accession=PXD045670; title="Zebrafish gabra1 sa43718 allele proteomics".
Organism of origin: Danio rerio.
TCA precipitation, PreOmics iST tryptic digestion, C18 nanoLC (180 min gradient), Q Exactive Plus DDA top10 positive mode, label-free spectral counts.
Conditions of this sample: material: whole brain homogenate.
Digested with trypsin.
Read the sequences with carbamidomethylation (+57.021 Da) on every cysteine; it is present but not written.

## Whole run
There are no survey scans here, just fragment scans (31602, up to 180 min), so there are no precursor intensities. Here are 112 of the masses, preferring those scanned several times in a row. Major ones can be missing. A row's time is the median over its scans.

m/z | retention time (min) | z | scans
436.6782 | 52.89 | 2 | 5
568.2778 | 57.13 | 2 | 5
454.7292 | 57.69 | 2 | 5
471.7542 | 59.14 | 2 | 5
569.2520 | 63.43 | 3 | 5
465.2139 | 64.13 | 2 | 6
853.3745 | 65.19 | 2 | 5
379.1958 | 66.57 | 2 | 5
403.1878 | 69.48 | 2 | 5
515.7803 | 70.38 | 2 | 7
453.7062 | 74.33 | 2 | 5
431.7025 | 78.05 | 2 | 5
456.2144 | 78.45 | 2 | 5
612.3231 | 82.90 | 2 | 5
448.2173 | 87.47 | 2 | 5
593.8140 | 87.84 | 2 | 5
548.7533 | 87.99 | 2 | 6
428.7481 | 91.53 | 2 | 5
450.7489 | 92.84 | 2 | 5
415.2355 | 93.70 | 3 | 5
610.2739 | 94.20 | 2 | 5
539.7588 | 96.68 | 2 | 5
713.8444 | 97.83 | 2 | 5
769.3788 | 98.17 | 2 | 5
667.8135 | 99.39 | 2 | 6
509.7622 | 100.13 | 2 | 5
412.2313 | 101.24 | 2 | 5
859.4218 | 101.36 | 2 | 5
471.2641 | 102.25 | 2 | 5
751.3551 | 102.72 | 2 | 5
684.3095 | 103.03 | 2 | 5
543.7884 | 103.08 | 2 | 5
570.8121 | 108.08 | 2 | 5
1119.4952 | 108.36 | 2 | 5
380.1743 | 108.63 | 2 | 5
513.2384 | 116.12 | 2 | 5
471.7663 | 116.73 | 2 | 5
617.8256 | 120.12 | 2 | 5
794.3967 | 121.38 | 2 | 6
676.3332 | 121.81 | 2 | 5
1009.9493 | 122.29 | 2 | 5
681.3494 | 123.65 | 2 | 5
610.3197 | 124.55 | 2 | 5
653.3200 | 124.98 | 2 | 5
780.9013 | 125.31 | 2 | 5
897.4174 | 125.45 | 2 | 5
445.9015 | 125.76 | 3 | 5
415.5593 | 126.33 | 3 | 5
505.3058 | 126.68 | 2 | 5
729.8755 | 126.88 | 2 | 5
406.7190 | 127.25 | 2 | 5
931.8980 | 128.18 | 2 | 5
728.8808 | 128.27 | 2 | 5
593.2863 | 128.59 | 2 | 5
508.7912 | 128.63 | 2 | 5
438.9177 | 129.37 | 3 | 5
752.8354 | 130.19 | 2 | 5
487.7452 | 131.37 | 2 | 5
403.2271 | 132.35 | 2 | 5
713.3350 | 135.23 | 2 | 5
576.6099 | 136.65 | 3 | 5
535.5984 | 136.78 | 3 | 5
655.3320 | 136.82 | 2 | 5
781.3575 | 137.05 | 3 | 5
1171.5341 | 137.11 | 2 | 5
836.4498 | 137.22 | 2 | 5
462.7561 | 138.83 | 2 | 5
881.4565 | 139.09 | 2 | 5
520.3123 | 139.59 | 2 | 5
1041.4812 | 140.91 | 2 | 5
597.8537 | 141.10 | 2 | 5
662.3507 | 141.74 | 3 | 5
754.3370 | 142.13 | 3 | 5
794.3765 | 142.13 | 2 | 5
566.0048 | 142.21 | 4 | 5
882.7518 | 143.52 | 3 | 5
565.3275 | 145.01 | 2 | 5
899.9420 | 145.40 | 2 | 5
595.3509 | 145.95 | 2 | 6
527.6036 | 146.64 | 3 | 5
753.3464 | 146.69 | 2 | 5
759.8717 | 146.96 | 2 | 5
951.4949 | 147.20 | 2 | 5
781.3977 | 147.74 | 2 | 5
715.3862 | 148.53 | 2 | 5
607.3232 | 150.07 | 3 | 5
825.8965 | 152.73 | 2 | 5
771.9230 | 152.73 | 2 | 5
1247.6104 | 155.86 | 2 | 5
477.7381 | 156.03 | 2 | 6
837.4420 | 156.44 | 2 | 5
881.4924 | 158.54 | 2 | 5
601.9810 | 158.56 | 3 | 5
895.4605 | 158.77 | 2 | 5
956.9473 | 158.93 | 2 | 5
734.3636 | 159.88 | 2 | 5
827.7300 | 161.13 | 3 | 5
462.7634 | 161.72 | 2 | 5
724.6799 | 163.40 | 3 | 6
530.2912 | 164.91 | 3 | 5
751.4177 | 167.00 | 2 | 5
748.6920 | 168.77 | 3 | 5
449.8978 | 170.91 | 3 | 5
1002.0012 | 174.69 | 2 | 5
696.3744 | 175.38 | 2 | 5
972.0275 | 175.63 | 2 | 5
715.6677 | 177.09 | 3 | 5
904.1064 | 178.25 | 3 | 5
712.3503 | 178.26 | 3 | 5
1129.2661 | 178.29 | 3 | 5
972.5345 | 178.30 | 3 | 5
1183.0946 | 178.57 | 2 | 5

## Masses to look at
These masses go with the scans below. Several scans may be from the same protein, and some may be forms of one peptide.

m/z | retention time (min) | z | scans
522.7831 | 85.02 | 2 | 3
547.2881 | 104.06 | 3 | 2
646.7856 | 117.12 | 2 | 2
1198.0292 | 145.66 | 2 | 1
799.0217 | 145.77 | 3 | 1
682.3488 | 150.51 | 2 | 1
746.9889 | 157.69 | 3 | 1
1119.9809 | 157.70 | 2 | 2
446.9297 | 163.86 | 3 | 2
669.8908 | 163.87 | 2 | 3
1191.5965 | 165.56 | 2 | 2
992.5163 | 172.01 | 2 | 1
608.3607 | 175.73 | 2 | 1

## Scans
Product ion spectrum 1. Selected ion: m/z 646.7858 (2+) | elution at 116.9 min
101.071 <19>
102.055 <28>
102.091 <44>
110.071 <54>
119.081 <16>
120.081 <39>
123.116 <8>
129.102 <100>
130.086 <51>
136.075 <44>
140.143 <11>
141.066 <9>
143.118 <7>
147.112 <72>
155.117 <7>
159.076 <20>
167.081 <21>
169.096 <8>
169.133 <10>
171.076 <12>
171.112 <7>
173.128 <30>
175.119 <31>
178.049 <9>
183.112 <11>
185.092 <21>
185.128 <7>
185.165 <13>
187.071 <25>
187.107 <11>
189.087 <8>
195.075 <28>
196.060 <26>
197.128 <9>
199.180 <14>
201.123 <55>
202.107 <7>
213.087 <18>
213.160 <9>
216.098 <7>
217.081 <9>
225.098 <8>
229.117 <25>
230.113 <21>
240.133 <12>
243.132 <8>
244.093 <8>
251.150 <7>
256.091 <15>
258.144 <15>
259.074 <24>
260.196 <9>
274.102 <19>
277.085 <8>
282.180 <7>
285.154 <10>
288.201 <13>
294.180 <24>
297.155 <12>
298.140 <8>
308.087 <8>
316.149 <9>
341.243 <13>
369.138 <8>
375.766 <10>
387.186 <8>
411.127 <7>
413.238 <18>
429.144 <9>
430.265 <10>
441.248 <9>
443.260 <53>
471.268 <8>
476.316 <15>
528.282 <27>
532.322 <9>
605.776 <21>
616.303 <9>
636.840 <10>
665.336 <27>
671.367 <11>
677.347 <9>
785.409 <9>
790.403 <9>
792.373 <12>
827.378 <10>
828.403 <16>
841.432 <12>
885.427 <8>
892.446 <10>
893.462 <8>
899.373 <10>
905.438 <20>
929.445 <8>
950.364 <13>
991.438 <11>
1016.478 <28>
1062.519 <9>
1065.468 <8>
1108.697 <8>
Proposed sequence: EM(ox)STYHSFFK (99%)
Matched peaks:
129.10,y1-H2O
147.11,y1
110.07,imm H
130.09,y1-NH3
136.08,imm Y
120.08,imm F
102.06,a1
1016.48,y8
528.28,y4
665.34,y5
294.18,y2
259.07,b2-H2O
213.09,b2-CH4SO
828.40,y6
441.25,y3
277.09,b2
929.45,y7

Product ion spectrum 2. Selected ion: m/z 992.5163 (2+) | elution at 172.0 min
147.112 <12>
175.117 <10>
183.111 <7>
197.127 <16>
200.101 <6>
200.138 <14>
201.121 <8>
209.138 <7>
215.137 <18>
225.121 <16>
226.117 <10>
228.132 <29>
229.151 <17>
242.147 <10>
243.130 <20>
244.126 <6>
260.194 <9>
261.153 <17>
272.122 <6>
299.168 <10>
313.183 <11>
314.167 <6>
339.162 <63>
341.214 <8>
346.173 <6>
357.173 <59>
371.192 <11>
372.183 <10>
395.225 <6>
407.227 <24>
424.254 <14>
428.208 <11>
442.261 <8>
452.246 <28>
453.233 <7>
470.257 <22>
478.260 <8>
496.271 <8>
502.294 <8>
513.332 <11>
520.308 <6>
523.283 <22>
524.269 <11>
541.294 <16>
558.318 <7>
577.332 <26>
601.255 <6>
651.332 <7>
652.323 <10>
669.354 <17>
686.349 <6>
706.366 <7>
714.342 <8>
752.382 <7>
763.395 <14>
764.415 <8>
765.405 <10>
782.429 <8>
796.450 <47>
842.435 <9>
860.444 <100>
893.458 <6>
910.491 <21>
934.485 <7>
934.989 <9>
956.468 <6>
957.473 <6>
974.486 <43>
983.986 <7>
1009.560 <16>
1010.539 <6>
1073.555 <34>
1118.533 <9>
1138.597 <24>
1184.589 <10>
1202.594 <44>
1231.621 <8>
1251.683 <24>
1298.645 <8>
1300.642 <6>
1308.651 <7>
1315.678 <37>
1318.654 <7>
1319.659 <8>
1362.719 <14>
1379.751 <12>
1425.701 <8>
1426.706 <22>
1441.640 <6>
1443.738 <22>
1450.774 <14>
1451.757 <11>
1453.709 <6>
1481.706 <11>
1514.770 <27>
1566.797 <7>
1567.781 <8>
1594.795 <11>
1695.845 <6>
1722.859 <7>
Proposed sequence: ELNLAQLEVNPGEGIM(ox)LK (90%)
Matched peaks:
860.44,y8
339.16,b3-H2O
357.17,b3
796.45,y8-CH4SO
1202.59,y11
974.49,y9
1315.68,y12
1073.56,y10
228.13,internal-LN
452.25,b4-H2O
1514.77,y14
577.33,y5
1138.60,y11-CH4SO
407.23,y3
1251.68,y12-CH4SO
470.26,b4
1443.74,y13
523.28,b5-H2O
1426.71,y13-NH3
910.49,y9-CH4SO
243.13,b2
215.14,a2
669.35,b6
1009.56,y10-CH4SO
541.29,b5
225.12,b2-H2O
1450.77,y14-CH4SO
763.40,y7
200.14,internal-LN-CO
147.11,y1
524.27,b5-NH3
313.18,internal-LAQ
513.33,y5-CH4SO
299.17,internal-NLA
1184.59,y11-H2O
765.41,b7-NH3
242.15,internal-QL
652.32,b6-NH3
842.44,y8-H2O
260.19,y2
764.42,b7-H2O
341.21,internal-LNL
782.43,b7
442.26,a4
1298.65,y12-NH3
651.33,b6-H2O
706.37,y6
453.23,b4-NH3
983.99,precursor-NH3++
1010.54,b9
200.10,internal-AQ
893.46,b8-H2O
520.31,y4
957.47,y9-NH3
601.26,internal-PGEGIM(ox)
956.47,y9-H2O

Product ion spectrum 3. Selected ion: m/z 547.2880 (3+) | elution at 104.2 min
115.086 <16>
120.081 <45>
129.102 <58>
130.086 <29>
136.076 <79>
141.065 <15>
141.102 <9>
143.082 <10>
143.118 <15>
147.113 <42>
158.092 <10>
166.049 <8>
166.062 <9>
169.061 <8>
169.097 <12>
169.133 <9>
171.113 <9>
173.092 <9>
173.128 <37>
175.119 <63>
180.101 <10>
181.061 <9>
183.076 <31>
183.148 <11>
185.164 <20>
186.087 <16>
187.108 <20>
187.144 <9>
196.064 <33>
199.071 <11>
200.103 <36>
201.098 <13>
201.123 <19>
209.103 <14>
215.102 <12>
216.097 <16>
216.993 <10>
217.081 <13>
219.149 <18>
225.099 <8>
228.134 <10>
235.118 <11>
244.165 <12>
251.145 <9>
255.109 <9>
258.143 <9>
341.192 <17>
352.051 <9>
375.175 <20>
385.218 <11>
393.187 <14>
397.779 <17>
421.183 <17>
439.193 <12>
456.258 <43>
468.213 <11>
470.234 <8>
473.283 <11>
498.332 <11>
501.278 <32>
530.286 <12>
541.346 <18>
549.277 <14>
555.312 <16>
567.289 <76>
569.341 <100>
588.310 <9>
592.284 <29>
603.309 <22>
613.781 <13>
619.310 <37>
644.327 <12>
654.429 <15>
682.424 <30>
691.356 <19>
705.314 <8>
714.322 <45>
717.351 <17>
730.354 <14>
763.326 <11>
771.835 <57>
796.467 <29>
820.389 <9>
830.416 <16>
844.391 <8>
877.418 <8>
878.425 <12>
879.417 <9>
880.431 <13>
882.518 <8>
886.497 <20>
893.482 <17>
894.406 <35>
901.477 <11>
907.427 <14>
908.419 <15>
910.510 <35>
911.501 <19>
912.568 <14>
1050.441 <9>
Proposed sequence: RVEAIINNYPEGHK (99%)
Matched peaks:
569.34,b5
136.08,imm Y
567.29,y5
129.10,y1-H2O
120.08,b2-NH3++
456.26,b4
147.11,y1
910.51,b8
682.42,b6
796.47,b7
130.09,y1-NH3
541.35,a5
421.18,internal-PEGH
893.48,b8-NH3
341.19,y3
654.43,a6
549.28,y5-H2O
730.35,y6
385.22,b3
844.39,y7
882.52,a8
470.23,y4

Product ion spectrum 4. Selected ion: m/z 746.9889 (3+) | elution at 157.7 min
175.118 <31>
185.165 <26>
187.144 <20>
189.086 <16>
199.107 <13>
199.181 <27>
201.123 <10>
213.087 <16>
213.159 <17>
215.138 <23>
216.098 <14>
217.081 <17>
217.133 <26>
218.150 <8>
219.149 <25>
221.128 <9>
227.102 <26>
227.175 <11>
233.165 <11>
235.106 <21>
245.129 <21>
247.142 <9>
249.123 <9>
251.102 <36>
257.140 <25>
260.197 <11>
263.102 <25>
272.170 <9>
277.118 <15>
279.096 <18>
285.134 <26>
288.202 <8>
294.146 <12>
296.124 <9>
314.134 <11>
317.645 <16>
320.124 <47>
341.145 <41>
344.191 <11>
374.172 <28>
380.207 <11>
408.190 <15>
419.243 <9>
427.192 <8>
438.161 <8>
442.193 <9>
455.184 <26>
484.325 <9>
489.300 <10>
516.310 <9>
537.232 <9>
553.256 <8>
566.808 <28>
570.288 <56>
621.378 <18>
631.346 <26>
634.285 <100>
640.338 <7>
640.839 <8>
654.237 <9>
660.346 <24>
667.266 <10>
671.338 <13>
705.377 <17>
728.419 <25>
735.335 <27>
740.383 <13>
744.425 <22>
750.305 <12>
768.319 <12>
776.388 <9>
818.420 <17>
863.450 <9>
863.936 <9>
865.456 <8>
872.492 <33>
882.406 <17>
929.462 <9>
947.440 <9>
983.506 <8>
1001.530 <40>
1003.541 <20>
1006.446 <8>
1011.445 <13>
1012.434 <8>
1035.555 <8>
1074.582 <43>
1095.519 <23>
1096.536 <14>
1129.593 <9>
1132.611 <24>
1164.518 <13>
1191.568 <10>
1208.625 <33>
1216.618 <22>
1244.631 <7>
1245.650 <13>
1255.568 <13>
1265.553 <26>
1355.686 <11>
Proposed sequence: DTPENNPDTPFEFTPENM(ox)K (99%)
Matched peaks:
634.29,y5
570.29,y5-CH4SO
735.34,y6
882.41,y7
217.08,b2
189.09,a2
317.65,y5++
408.19,y3
277.12,y2-NH3
671.34,y6-CH4SO
1255.57,y10
1011.45,y8
294.15,y2
768.32,b7
750.31,b7-H2O
314.13,b3
344.19,y3-CH4SO
1191.57,y10-CH4SO
296.12,b3-H2O
654.24,b6-NH3
947.44,y8-CH4SO
537.23,y4

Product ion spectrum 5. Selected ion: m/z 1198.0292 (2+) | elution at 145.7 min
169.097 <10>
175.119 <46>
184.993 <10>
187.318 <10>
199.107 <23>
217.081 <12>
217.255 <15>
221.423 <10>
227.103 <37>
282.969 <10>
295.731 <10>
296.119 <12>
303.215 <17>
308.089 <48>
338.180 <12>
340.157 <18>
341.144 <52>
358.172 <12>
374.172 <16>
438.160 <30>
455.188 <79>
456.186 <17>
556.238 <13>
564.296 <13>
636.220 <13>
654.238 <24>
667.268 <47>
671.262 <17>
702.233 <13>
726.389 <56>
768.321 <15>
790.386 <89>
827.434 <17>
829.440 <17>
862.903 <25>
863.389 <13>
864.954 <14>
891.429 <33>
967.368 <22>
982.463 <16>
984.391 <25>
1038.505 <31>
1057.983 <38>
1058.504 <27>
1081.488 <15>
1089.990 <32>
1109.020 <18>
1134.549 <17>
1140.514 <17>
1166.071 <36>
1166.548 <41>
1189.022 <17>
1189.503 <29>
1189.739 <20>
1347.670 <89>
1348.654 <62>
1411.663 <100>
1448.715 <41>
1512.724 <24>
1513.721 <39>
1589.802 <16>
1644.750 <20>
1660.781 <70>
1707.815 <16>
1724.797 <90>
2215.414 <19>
Compared with scan 4, the neutral mass is about 156.10 Da heavier. The peaks in common include scan 4's b2 and b7. Shifted by that mass: scan 4's y3 to 564.30 (y4 here), y5 to 790.39 (y6 here), y6 to 891.43 (y7 here), y7 to 1038.51 (y8 here), y10 to 1411.66 (y11 here).
Proposed sequence: DTPENNPDTPFEFTPENM(ox)KR (99%)
Matched peaks:
1411.66,y11
1724.80,y14
790.39,y6
1347.67,y11-CH4SO
455.19,internal-PENN
726.39,y6-CH4SO
341.14,internal-PEN
667.27,internal-PENNPD
175.12,y1
1448.72,y12-CH4SO
1513.72,y12 isotope
891.43,y7
1089.99,y18++
1038.51,y8
1189.50,precursor-NH3++
984.39,b9
862.90,y14++
1512.72,y12
654.24,b6-NH3
967.37,b9-NH3
1140.51,y19++
827.43,y7-CH4SO
1189.02,precursor-H2O++
671.26,b6
303.22,y2
374.17,internal-PFE
768.32,b7
1081.49,y18-NH3++
564.30,y4
296.12,b3-H2O
217.08,b2

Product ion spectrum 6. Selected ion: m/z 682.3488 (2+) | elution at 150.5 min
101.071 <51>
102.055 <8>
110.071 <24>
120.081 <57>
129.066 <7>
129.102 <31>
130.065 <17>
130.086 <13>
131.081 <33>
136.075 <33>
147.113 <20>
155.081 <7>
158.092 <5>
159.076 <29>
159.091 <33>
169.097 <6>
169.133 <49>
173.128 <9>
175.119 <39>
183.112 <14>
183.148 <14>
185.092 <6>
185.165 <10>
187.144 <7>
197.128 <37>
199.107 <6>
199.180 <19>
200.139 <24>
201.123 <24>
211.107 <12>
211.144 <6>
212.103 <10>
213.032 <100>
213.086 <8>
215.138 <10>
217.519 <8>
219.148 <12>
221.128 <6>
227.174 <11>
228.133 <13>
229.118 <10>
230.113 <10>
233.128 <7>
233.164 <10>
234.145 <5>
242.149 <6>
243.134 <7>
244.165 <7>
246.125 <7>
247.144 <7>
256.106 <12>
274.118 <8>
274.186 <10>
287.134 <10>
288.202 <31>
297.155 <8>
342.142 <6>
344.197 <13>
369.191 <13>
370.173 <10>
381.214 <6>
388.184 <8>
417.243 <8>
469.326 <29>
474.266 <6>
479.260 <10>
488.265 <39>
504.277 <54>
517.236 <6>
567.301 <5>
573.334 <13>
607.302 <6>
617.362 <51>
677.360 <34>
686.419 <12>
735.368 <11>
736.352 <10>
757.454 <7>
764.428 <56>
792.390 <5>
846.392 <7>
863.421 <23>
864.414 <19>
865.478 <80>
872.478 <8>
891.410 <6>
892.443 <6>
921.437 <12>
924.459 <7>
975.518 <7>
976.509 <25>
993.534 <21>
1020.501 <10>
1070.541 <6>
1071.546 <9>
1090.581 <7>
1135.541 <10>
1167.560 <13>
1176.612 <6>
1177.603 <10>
Proposed sequence: PVFVEDPAQFSK (99%)
Matched peaks:
120.08,imm F
101.07,imm Q
169.13,a2
197.13,b2
677.36,y6
129.10,y1-H2O
147.11,y1
1167.56,y10
344.20,b3
130.09,y1-NH3
921.44,y8
1020.50,y9
102.06,imm E
388.18,y7-NH3++
381.21,y3
792.39,y7
234.15,y2

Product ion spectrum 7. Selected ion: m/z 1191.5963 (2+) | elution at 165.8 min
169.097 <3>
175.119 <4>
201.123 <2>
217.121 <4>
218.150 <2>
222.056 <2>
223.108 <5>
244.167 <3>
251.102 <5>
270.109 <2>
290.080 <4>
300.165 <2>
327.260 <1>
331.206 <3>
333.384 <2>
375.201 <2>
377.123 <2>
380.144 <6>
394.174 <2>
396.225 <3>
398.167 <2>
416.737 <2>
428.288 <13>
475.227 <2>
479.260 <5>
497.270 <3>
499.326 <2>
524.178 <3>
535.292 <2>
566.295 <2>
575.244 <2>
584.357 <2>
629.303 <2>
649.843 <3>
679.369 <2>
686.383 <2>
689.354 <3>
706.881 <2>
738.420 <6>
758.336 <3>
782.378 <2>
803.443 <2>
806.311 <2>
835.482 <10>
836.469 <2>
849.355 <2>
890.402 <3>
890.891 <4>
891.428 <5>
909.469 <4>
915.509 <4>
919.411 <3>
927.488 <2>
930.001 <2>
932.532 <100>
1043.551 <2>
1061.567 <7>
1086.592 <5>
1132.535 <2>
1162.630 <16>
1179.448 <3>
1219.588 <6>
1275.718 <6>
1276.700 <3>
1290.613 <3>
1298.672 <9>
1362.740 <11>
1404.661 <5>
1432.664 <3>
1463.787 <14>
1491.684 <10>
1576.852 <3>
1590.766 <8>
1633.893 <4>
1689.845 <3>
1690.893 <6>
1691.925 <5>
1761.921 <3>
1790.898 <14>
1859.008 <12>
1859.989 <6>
Proposed sequence: FSCEPAGGLTSLTEPPPGPGVGVR (99%)
Matched peaks:
932.53,y10
1162.63,y12
1463.79,y15
1859.01,y20
1362.74,y14
835.48,y9
1061.57,y11
738.42,y8
1690.89,y18
1275.72,y13
175.12,y1
1633.89,y17
290.08,internal-CE
915.51,y10-NH3
396.23,internal-PAGGL
497.27,internal-PAGGLT
524.18,b4
169.10,internal-PA
919.41,b9
1432.66,b14-H2O
331.21,y3
1576.85,y16
1761.92,y19
930.00,y20++
377.12,b3-H2O
584.36,y6
1043.55,y11-H2O
806.31,b8
201.12,internal-SL

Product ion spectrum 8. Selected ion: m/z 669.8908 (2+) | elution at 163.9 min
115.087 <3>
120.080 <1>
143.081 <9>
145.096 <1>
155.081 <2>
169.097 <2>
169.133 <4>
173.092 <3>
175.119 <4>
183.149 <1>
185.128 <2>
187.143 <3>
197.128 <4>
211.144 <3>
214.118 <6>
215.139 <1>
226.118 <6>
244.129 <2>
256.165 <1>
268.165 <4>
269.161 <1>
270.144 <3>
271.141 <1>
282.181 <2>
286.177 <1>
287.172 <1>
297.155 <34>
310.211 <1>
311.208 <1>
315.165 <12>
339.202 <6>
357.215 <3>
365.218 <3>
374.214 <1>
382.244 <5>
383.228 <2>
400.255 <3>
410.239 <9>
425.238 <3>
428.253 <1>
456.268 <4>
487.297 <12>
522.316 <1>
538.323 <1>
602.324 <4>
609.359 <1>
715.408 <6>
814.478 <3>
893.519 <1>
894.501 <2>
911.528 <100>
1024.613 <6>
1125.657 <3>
Proposed sequence: AAATIPVLDLAQR (99%)
Matched peaks:
911.53,y8
297.16,b4-H2O
487.30,y4
315.17,b4
143.08,b2
410.24,b5-H2O
226.12,internal-AAT-H2O
715.41,y6
214.12,b3
1024.61,y9
456.27,y8++
169.13,internal-PV-CO
175.12,y1
197.13,internal-PV
268.17,internal-ATI-H2O
602.32,y5
115.09,a2
400.26,a5
173.09,internal-AT
814.48,y7
187.14,internal-TI-CO
357.22,internal-AATI
211.14,internal-IP
425.24,internal-PVLD
1125.66,y10
244.13,internal-AAT
894.50,y8-NH3
155.08,internal-AT-H2O
383.23,internal-ATIP
185.13,internal-LA
287.17,a4
374.21,y3
538.32,internal-PVLDL
428.25,b5
215.14,internal-TI
286.18,internal-ATI
183.15,internal-IP-CO
893.52,y8-H2O
310.21,internal-IPV
609.36,internal-PVLDLA
145.10,internal-AT-CO

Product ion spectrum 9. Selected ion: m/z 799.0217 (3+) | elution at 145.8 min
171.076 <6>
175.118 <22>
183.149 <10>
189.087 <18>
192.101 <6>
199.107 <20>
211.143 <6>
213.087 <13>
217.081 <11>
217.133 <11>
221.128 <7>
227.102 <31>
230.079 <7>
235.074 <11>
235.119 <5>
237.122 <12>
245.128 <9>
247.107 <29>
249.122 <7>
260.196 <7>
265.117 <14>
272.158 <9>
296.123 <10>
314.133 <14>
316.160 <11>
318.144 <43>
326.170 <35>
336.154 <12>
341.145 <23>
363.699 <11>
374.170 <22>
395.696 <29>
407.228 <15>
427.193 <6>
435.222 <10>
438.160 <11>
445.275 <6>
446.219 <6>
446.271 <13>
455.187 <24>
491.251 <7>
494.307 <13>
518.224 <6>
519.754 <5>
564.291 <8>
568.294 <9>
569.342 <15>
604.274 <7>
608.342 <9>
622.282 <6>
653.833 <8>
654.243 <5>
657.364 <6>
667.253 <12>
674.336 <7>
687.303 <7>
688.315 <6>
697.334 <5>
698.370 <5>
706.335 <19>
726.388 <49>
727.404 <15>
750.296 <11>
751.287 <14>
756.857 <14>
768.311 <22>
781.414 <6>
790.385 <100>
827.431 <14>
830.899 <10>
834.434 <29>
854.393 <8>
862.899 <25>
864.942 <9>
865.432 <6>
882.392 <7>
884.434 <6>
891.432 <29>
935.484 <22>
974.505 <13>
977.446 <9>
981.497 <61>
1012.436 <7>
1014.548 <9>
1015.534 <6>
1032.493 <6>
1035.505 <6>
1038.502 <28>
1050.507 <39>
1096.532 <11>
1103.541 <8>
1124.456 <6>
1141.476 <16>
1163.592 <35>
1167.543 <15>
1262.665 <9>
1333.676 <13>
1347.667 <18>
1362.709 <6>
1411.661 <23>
The same neutral mass as scan 5, at another charge and at about the same time. The peaks in common include that scan's b7, y1, y4, y6, y7, y8, y11 and y14++.
Proposed sequence: DTPENNPDTPFEFTPENM(ox)KR (99%)
Matched peaks:
790.39,y6
726.39,y6-CH4SO
395.70,y6++
891.43,y7
1038.50,y8
862.90,y14++
455.19,internal-PENN
1411.66,y11
341.15,internal-PEN
175.12,y1
768.31,b7
374.17,internal-PFE
706.34,y11++
189.09,a2
1347.67,y11-CH4SO
1167.54,y9
314.13,b3
756.86,y12++
827.43,y7-CH4SO
751.29,b7-NH3
974.51,y8-CH4SO
750.30,b7-H2O
217.08,b2
363.70,y6-CH4SO++
296.12,b3-H2O
830.90,y14-CH4SO++
564.29,y4
1103.54,y9-CH4SO
674.34,y11-CH4SO++
622.28,internal-PFEFT
446.22,y7++
519.75,y8++
697.33,y11-H2O++

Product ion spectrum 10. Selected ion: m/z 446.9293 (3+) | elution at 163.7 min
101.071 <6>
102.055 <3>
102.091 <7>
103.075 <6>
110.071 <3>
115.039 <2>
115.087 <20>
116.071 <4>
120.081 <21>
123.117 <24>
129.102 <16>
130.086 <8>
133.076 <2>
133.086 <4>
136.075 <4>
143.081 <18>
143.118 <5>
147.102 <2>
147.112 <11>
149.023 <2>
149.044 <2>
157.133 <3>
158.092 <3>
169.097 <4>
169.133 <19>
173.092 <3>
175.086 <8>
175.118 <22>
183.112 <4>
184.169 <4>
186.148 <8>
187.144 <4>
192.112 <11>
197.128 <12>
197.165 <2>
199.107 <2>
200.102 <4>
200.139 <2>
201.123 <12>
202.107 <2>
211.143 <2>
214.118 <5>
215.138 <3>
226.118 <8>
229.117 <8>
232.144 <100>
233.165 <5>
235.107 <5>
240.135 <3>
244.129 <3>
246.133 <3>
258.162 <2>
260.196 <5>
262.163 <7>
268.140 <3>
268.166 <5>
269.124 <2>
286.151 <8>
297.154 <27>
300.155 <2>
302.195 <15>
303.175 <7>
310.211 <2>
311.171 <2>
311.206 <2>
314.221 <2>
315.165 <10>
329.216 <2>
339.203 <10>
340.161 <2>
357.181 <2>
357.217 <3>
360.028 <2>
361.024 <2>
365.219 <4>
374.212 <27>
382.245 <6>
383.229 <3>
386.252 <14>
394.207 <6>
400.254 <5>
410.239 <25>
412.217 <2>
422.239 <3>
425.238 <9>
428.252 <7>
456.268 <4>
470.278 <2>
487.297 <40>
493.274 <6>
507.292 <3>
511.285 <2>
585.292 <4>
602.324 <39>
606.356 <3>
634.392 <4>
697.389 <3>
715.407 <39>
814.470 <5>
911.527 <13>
The same neutral mass as scan 8, at another charge and at about the same time. The peaks in common include scan 8's y1, y3, y4, y5, y6, y7, y8 and y8++.
Proposed sequence: AAATIPVLDLAQR (99%)
Matched peaks:
487.30,y4
602.32,y5
715.41,y6
297.15,b4-H2O
374.21,y3
410.24,b5-H2O
175.12,y1
115.09,a2
143.08,b2
911.53,y8
315.17,b4
425.24,internal-PVLD
286.15,y2-NH3
226.12,internal-AAT-H2O
428.25,b5
303.18,y2
101.07,imm Q
400.25,a5
814.47,y7
214.12,b3
585.29,y5-NH3
456.27,y8++
158.09,y1-NH3
507.29,b6-H2O
606.36,b7-H2O
244.13,internal-AAT
383.23,internal-ATIP
310.21,internal-IPV
300.16,internal-DLA

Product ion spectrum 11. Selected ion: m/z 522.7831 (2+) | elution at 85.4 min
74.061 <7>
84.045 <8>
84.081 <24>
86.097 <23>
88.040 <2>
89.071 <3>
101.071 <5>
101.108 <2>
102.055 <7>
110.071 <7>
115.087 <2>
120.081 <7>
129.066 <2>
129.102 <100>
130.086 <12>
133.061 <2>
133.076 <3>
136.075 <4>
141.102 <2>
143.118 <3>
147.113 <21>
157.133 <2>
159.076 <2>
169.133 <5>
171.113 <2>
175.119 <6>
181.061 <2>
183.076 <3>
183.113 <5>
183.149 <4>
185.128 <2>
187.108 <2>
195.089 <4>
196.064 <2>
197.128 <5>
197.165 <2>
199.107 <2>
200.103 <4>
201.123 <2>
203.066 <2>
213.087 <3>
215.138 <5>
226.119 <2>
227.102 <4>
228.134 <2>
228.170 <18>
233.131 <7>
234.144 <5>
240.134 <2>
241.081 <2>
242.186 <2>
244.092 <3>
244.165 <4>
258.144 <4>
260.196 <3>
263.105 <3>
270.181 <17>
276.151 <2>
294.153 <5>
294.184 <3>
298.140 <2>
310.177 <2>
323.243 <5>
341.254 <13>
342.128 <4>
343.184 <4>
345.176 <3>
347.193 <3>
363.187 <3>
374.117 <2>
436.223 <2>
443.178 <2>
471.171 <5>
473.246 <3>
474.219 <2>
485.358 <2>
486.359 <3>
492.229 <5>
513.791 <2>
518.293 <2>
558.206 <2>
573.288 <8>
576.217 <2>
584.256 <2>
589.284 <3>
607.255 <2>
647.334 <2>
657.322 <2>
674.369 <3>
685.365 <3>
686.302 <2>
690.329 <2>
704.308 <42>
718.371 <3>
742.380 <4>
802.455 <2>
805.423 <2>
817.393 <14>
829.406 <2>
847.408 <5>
Proposed sequence: VKIPDEESK (99%)
Matched peaks:
129.10,y1-H2O
704.31,y6
84.08,imm K-NH3
86.10,imm L/I
147.11,y1
228.17,b2
817.39,y7
341.25,b3
130.09,y1-NH3
84.05,imm E-H2O
102.06,imm E
234.14,y2
492.23,y4
323.24,b3-H2O
471.17,internal-PDEE
342.13,internal-PDE
345.18,y3-H2O
363.19,y3
473.25,y8++
686.30,y6-H2O
607.26,y5
558.21,internal-PDEES
88.04,imm D
474.22,y4-H2O
101.11,imm K
374.12,internal-DEE

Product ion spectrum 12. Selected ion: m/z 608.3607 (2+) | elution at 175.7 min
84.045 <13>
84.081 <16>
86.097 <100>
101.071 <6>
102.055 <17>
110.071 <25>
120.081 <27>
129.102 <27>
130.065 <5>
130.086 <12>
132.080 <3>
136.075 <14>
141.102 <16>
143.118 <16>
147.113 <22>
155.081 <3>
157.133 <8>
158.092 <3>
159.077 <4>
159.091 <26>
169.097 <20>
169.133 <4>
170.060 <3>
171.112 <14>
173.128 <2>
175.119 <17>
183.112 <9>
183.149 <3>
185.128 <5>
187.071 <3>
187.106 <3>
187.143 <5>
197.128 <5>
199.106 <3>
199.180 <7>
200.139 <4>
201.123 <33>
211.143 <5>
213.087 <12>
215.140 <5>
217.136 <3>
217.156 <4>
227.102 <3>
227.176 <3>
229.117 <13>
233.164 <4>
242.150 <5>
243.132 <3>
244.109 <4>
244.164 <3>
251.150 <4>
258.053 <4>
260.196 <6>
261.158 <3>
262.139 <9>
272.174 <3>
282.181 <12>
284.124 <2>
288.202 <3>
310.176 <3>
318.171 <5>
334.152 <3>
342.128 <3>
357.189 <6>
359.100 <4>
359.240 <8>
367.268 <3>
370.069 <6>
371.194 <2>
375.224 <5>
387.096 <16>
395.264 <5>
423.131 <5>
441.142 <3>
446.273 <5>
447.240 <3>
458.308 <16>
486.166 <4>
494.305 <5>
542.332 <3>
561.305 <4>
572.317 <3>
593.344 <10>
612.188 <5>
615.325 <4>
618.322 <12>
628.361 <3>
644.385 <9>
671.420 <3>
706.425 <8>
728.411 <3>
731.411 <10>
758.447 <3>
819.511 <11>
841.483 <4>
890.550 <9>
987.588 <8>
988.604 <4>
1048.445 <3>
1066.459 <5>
Proposed sequence: VEPALIFWLK (99%)
Matched peaks:
86.10,imm L/I
201.12,a2
129.10,y1-H2O
120.08,imm F
159.09,imm W
147.11,y1
102.06,imm E
84.08,imm K-NH3
229.12,b2
84.05,imm E-H2O
130.09,y1-NH3
282.18,internal-PAL
819.51,y6
593.34,y4
890.55,y7
987.59,y8
706.43,y5
260.20,y2
446.27,y3
494.31,y8++
395.26,internal-PALI
447.24,internal-IFW
542.33,internal-PALIF
728.41,internal-PALIFW

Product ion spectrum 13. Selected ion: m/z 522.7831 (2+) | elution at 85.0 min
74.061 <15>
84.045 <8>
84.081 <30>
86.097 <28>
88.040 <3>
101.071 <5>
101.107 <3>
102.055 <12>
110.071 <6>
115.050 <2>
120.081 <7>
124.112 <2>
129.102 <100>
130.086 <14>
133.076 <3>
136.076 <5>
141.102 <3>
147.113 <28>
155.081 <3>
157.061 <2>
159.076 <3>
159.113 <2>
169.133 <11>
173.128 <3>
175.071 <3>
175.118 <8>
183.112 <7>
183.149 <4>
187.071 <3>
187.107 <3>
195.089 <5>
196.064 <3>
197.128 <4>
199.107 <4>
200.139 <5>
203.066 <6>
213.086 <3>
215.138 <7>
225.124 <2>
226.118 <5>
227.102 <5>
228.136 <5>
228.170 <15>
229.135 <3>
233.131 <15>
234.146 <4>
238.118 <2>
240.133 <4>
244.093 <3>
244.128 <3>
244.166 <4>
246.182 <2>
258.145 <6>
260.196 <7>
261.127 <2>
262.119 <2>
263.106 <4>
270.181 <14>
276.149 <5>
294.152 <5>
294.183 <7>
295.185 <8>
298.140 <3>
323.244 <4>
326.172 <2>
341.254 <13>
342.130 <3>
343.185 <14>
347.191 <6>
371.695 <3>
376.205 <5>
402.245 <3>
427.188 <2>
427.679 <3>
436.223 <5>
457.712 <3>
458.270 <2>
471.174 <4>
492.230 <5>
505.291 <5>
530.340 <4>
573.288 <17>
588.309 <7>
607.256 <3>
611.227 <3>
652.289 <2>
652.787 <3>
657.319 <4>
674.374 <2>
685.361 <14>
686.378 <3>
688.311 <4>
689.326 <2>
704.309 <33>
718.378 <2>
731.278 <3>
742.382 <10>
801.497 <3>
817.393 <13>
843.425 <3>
The same precursor as scan 11 and at about the same time. The peaks in common include that scan's b2, b3, y1, y2, y4, y5, y6 and y7.
Proposed sequence: VKIPDEESK (99%)
Matched peaks:
129.10,y1-H2O
704.31,y6
84.08,imm K-NH3
147.11,y1
86.10,imm L/I
228.17,b2
130.09,y1-NH3
817.39,y7
341.25,b3
102.06,imm E
84.05,imm E-H2O
492.23,y4
471.17,internal-PDEE
323.24,b3-H2O
234.15,y2
342.13,internal-PDE
88.04,imm D
607.26,y5
101.11,imm K
326.17,internal-IPD

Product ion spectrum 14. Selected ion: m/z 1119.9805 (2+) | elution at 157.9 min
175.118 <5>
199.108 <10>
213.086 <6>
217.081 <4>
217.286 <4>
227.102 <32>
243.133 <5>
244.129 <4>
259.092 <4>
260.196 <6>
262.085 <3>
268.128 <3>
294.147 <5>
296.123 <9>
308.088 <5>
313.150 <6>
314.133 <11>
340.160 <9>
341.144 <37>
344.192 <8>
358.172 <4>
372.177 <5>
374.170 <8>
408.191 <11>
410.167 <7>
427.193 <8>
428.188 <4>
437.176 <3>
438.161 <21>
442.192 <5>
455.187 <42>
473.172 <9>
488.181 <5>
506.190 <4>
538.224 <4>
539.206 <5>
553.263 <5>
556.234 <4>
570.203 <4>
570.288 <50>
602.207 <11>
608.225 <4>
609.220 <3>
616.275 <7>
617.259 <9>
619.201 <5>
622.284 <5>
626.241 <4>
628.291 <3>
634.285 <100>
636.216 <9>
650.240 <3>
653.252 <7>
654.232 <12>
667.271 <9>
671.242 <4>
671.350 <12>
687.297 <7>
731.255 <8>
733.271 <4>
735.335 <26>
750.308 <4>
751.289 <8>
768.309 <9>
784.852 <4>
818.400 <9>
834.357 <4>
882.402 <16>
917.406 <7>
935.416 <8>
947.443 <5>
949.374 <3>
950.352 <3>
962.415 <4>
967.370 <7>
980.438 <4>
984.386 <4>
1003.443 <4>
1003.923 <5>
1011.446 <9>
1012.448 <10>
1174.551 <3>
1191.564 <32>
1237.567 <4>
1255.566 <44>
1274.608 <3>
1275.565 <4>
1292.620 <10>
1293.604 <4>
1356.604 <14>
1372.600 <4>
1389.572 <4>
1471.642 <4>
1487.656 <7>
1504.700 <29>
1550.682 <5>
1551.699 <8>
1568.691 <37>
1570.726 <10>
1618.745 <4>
The same neutral mass as scan 4, in a different charge state and at about the same time. The peaks in common include scan 4's b7, y2, y3, y5, y6, y7, y8 and y10.
Proposed sequence: DTPENNPDTPFEFTPENM(ox)K (99%)
Matched peaks:
634.29,y5
570.29,y5-CH4SO
1255.57,y10
455.19,internal-PENN
1568.69,y13
341.14,internal-PEN
1191.56,y10-CH4SO
1504.70,y13-CH4SO
735.34,y6
882.40,y7
1356.60,y11
654.23,b6-NH3
408.19,y3
314.13,b3
1292.62,y11-CH4SO
1012.45,y8 isotope
768.31,b7
818.40,y7-CH4SO
617.26,y5-NH3
667.27,internal-PENNPD
1011.45,y8
296.12,b3-H2O
751.29,b7-NH3
344.19,y3-CH4SO
374.17,internal-PFE
687.30,internal-PDTPFE
967.37,b9-NH3
616.28,y5-H2O
653.25,b6-H2O
488.18,internal-PENM(ox)
442.19,internal-TPEN
294.15,y2
1550.68,y13-H2O
622.28,internal-PFEFT
947.44,y8-CH4SO
539.21,b5-H2O
1618.75,y14-CH4SO
750.31,b7-H2O
1471.64,y12
784.85,y13++
217.08,b2
984.39,b9
1237.57,y10-H2O
628.29,y10++

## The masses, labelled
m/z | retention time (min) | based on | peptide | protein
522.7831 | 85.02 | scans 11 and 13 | VKIPDEESK | slc3a2b
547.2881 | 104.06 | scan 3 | RVEAIINNYPEGHK | ndufv2
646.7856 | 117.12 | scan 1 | EM(ox)STYHSFFK | slc3a2b
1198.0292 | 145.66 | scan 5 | DTPENNPDTPFEFTPENM(ox)KR | ndufv2
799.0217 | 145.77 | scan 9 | DTPENNPDTPFEFTPENM(ox)KR | ndufv2
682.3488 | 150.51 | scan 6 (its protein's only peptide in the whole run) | PVFVEDPAQFSK | lemd1 (rests on one peptide)
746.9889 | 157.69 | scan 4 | DTPENNPDTPFEFTPENM(ox)K | ndufv2
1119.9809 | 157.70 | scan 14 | DTPENNPDTPFEFTPENM(ox)K | ndufv2
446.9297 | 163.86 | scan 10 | AAATIPVLDLAQR | ndufv2
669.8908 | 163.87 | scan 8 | AAATIPVLDLAQR | ndufv2
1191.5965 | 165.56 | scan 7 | FSCEPAGGLTSLTEPPPGPGVGVR | ndufv2
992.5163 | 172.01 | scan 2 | ELNLAQLEVNPGEGIM(ox)LK | slc3a2b
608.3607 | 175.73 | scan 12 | VEPALIFWLK | slc3a2b

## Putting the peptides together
- Scans 1, 2, 11, 12 and 13: 4 peptides of Solute carrier family 3 member 2b isoform X1 (slc3a2b, A0ACD6B586). These scans cover residues 47-55, 222-231, 394-403 and 482-499 of its 504 residues.
- Scans 3, 4, 5, 7, 8, 9, 10 and 14: 5 peptides of NADH dehydrogenase [ubiquinone] flavoprotein 2, mitochondrial (ndufv2, Q6PBX8). These scans cover residues 38-83 and 218-241 of its 244 residues.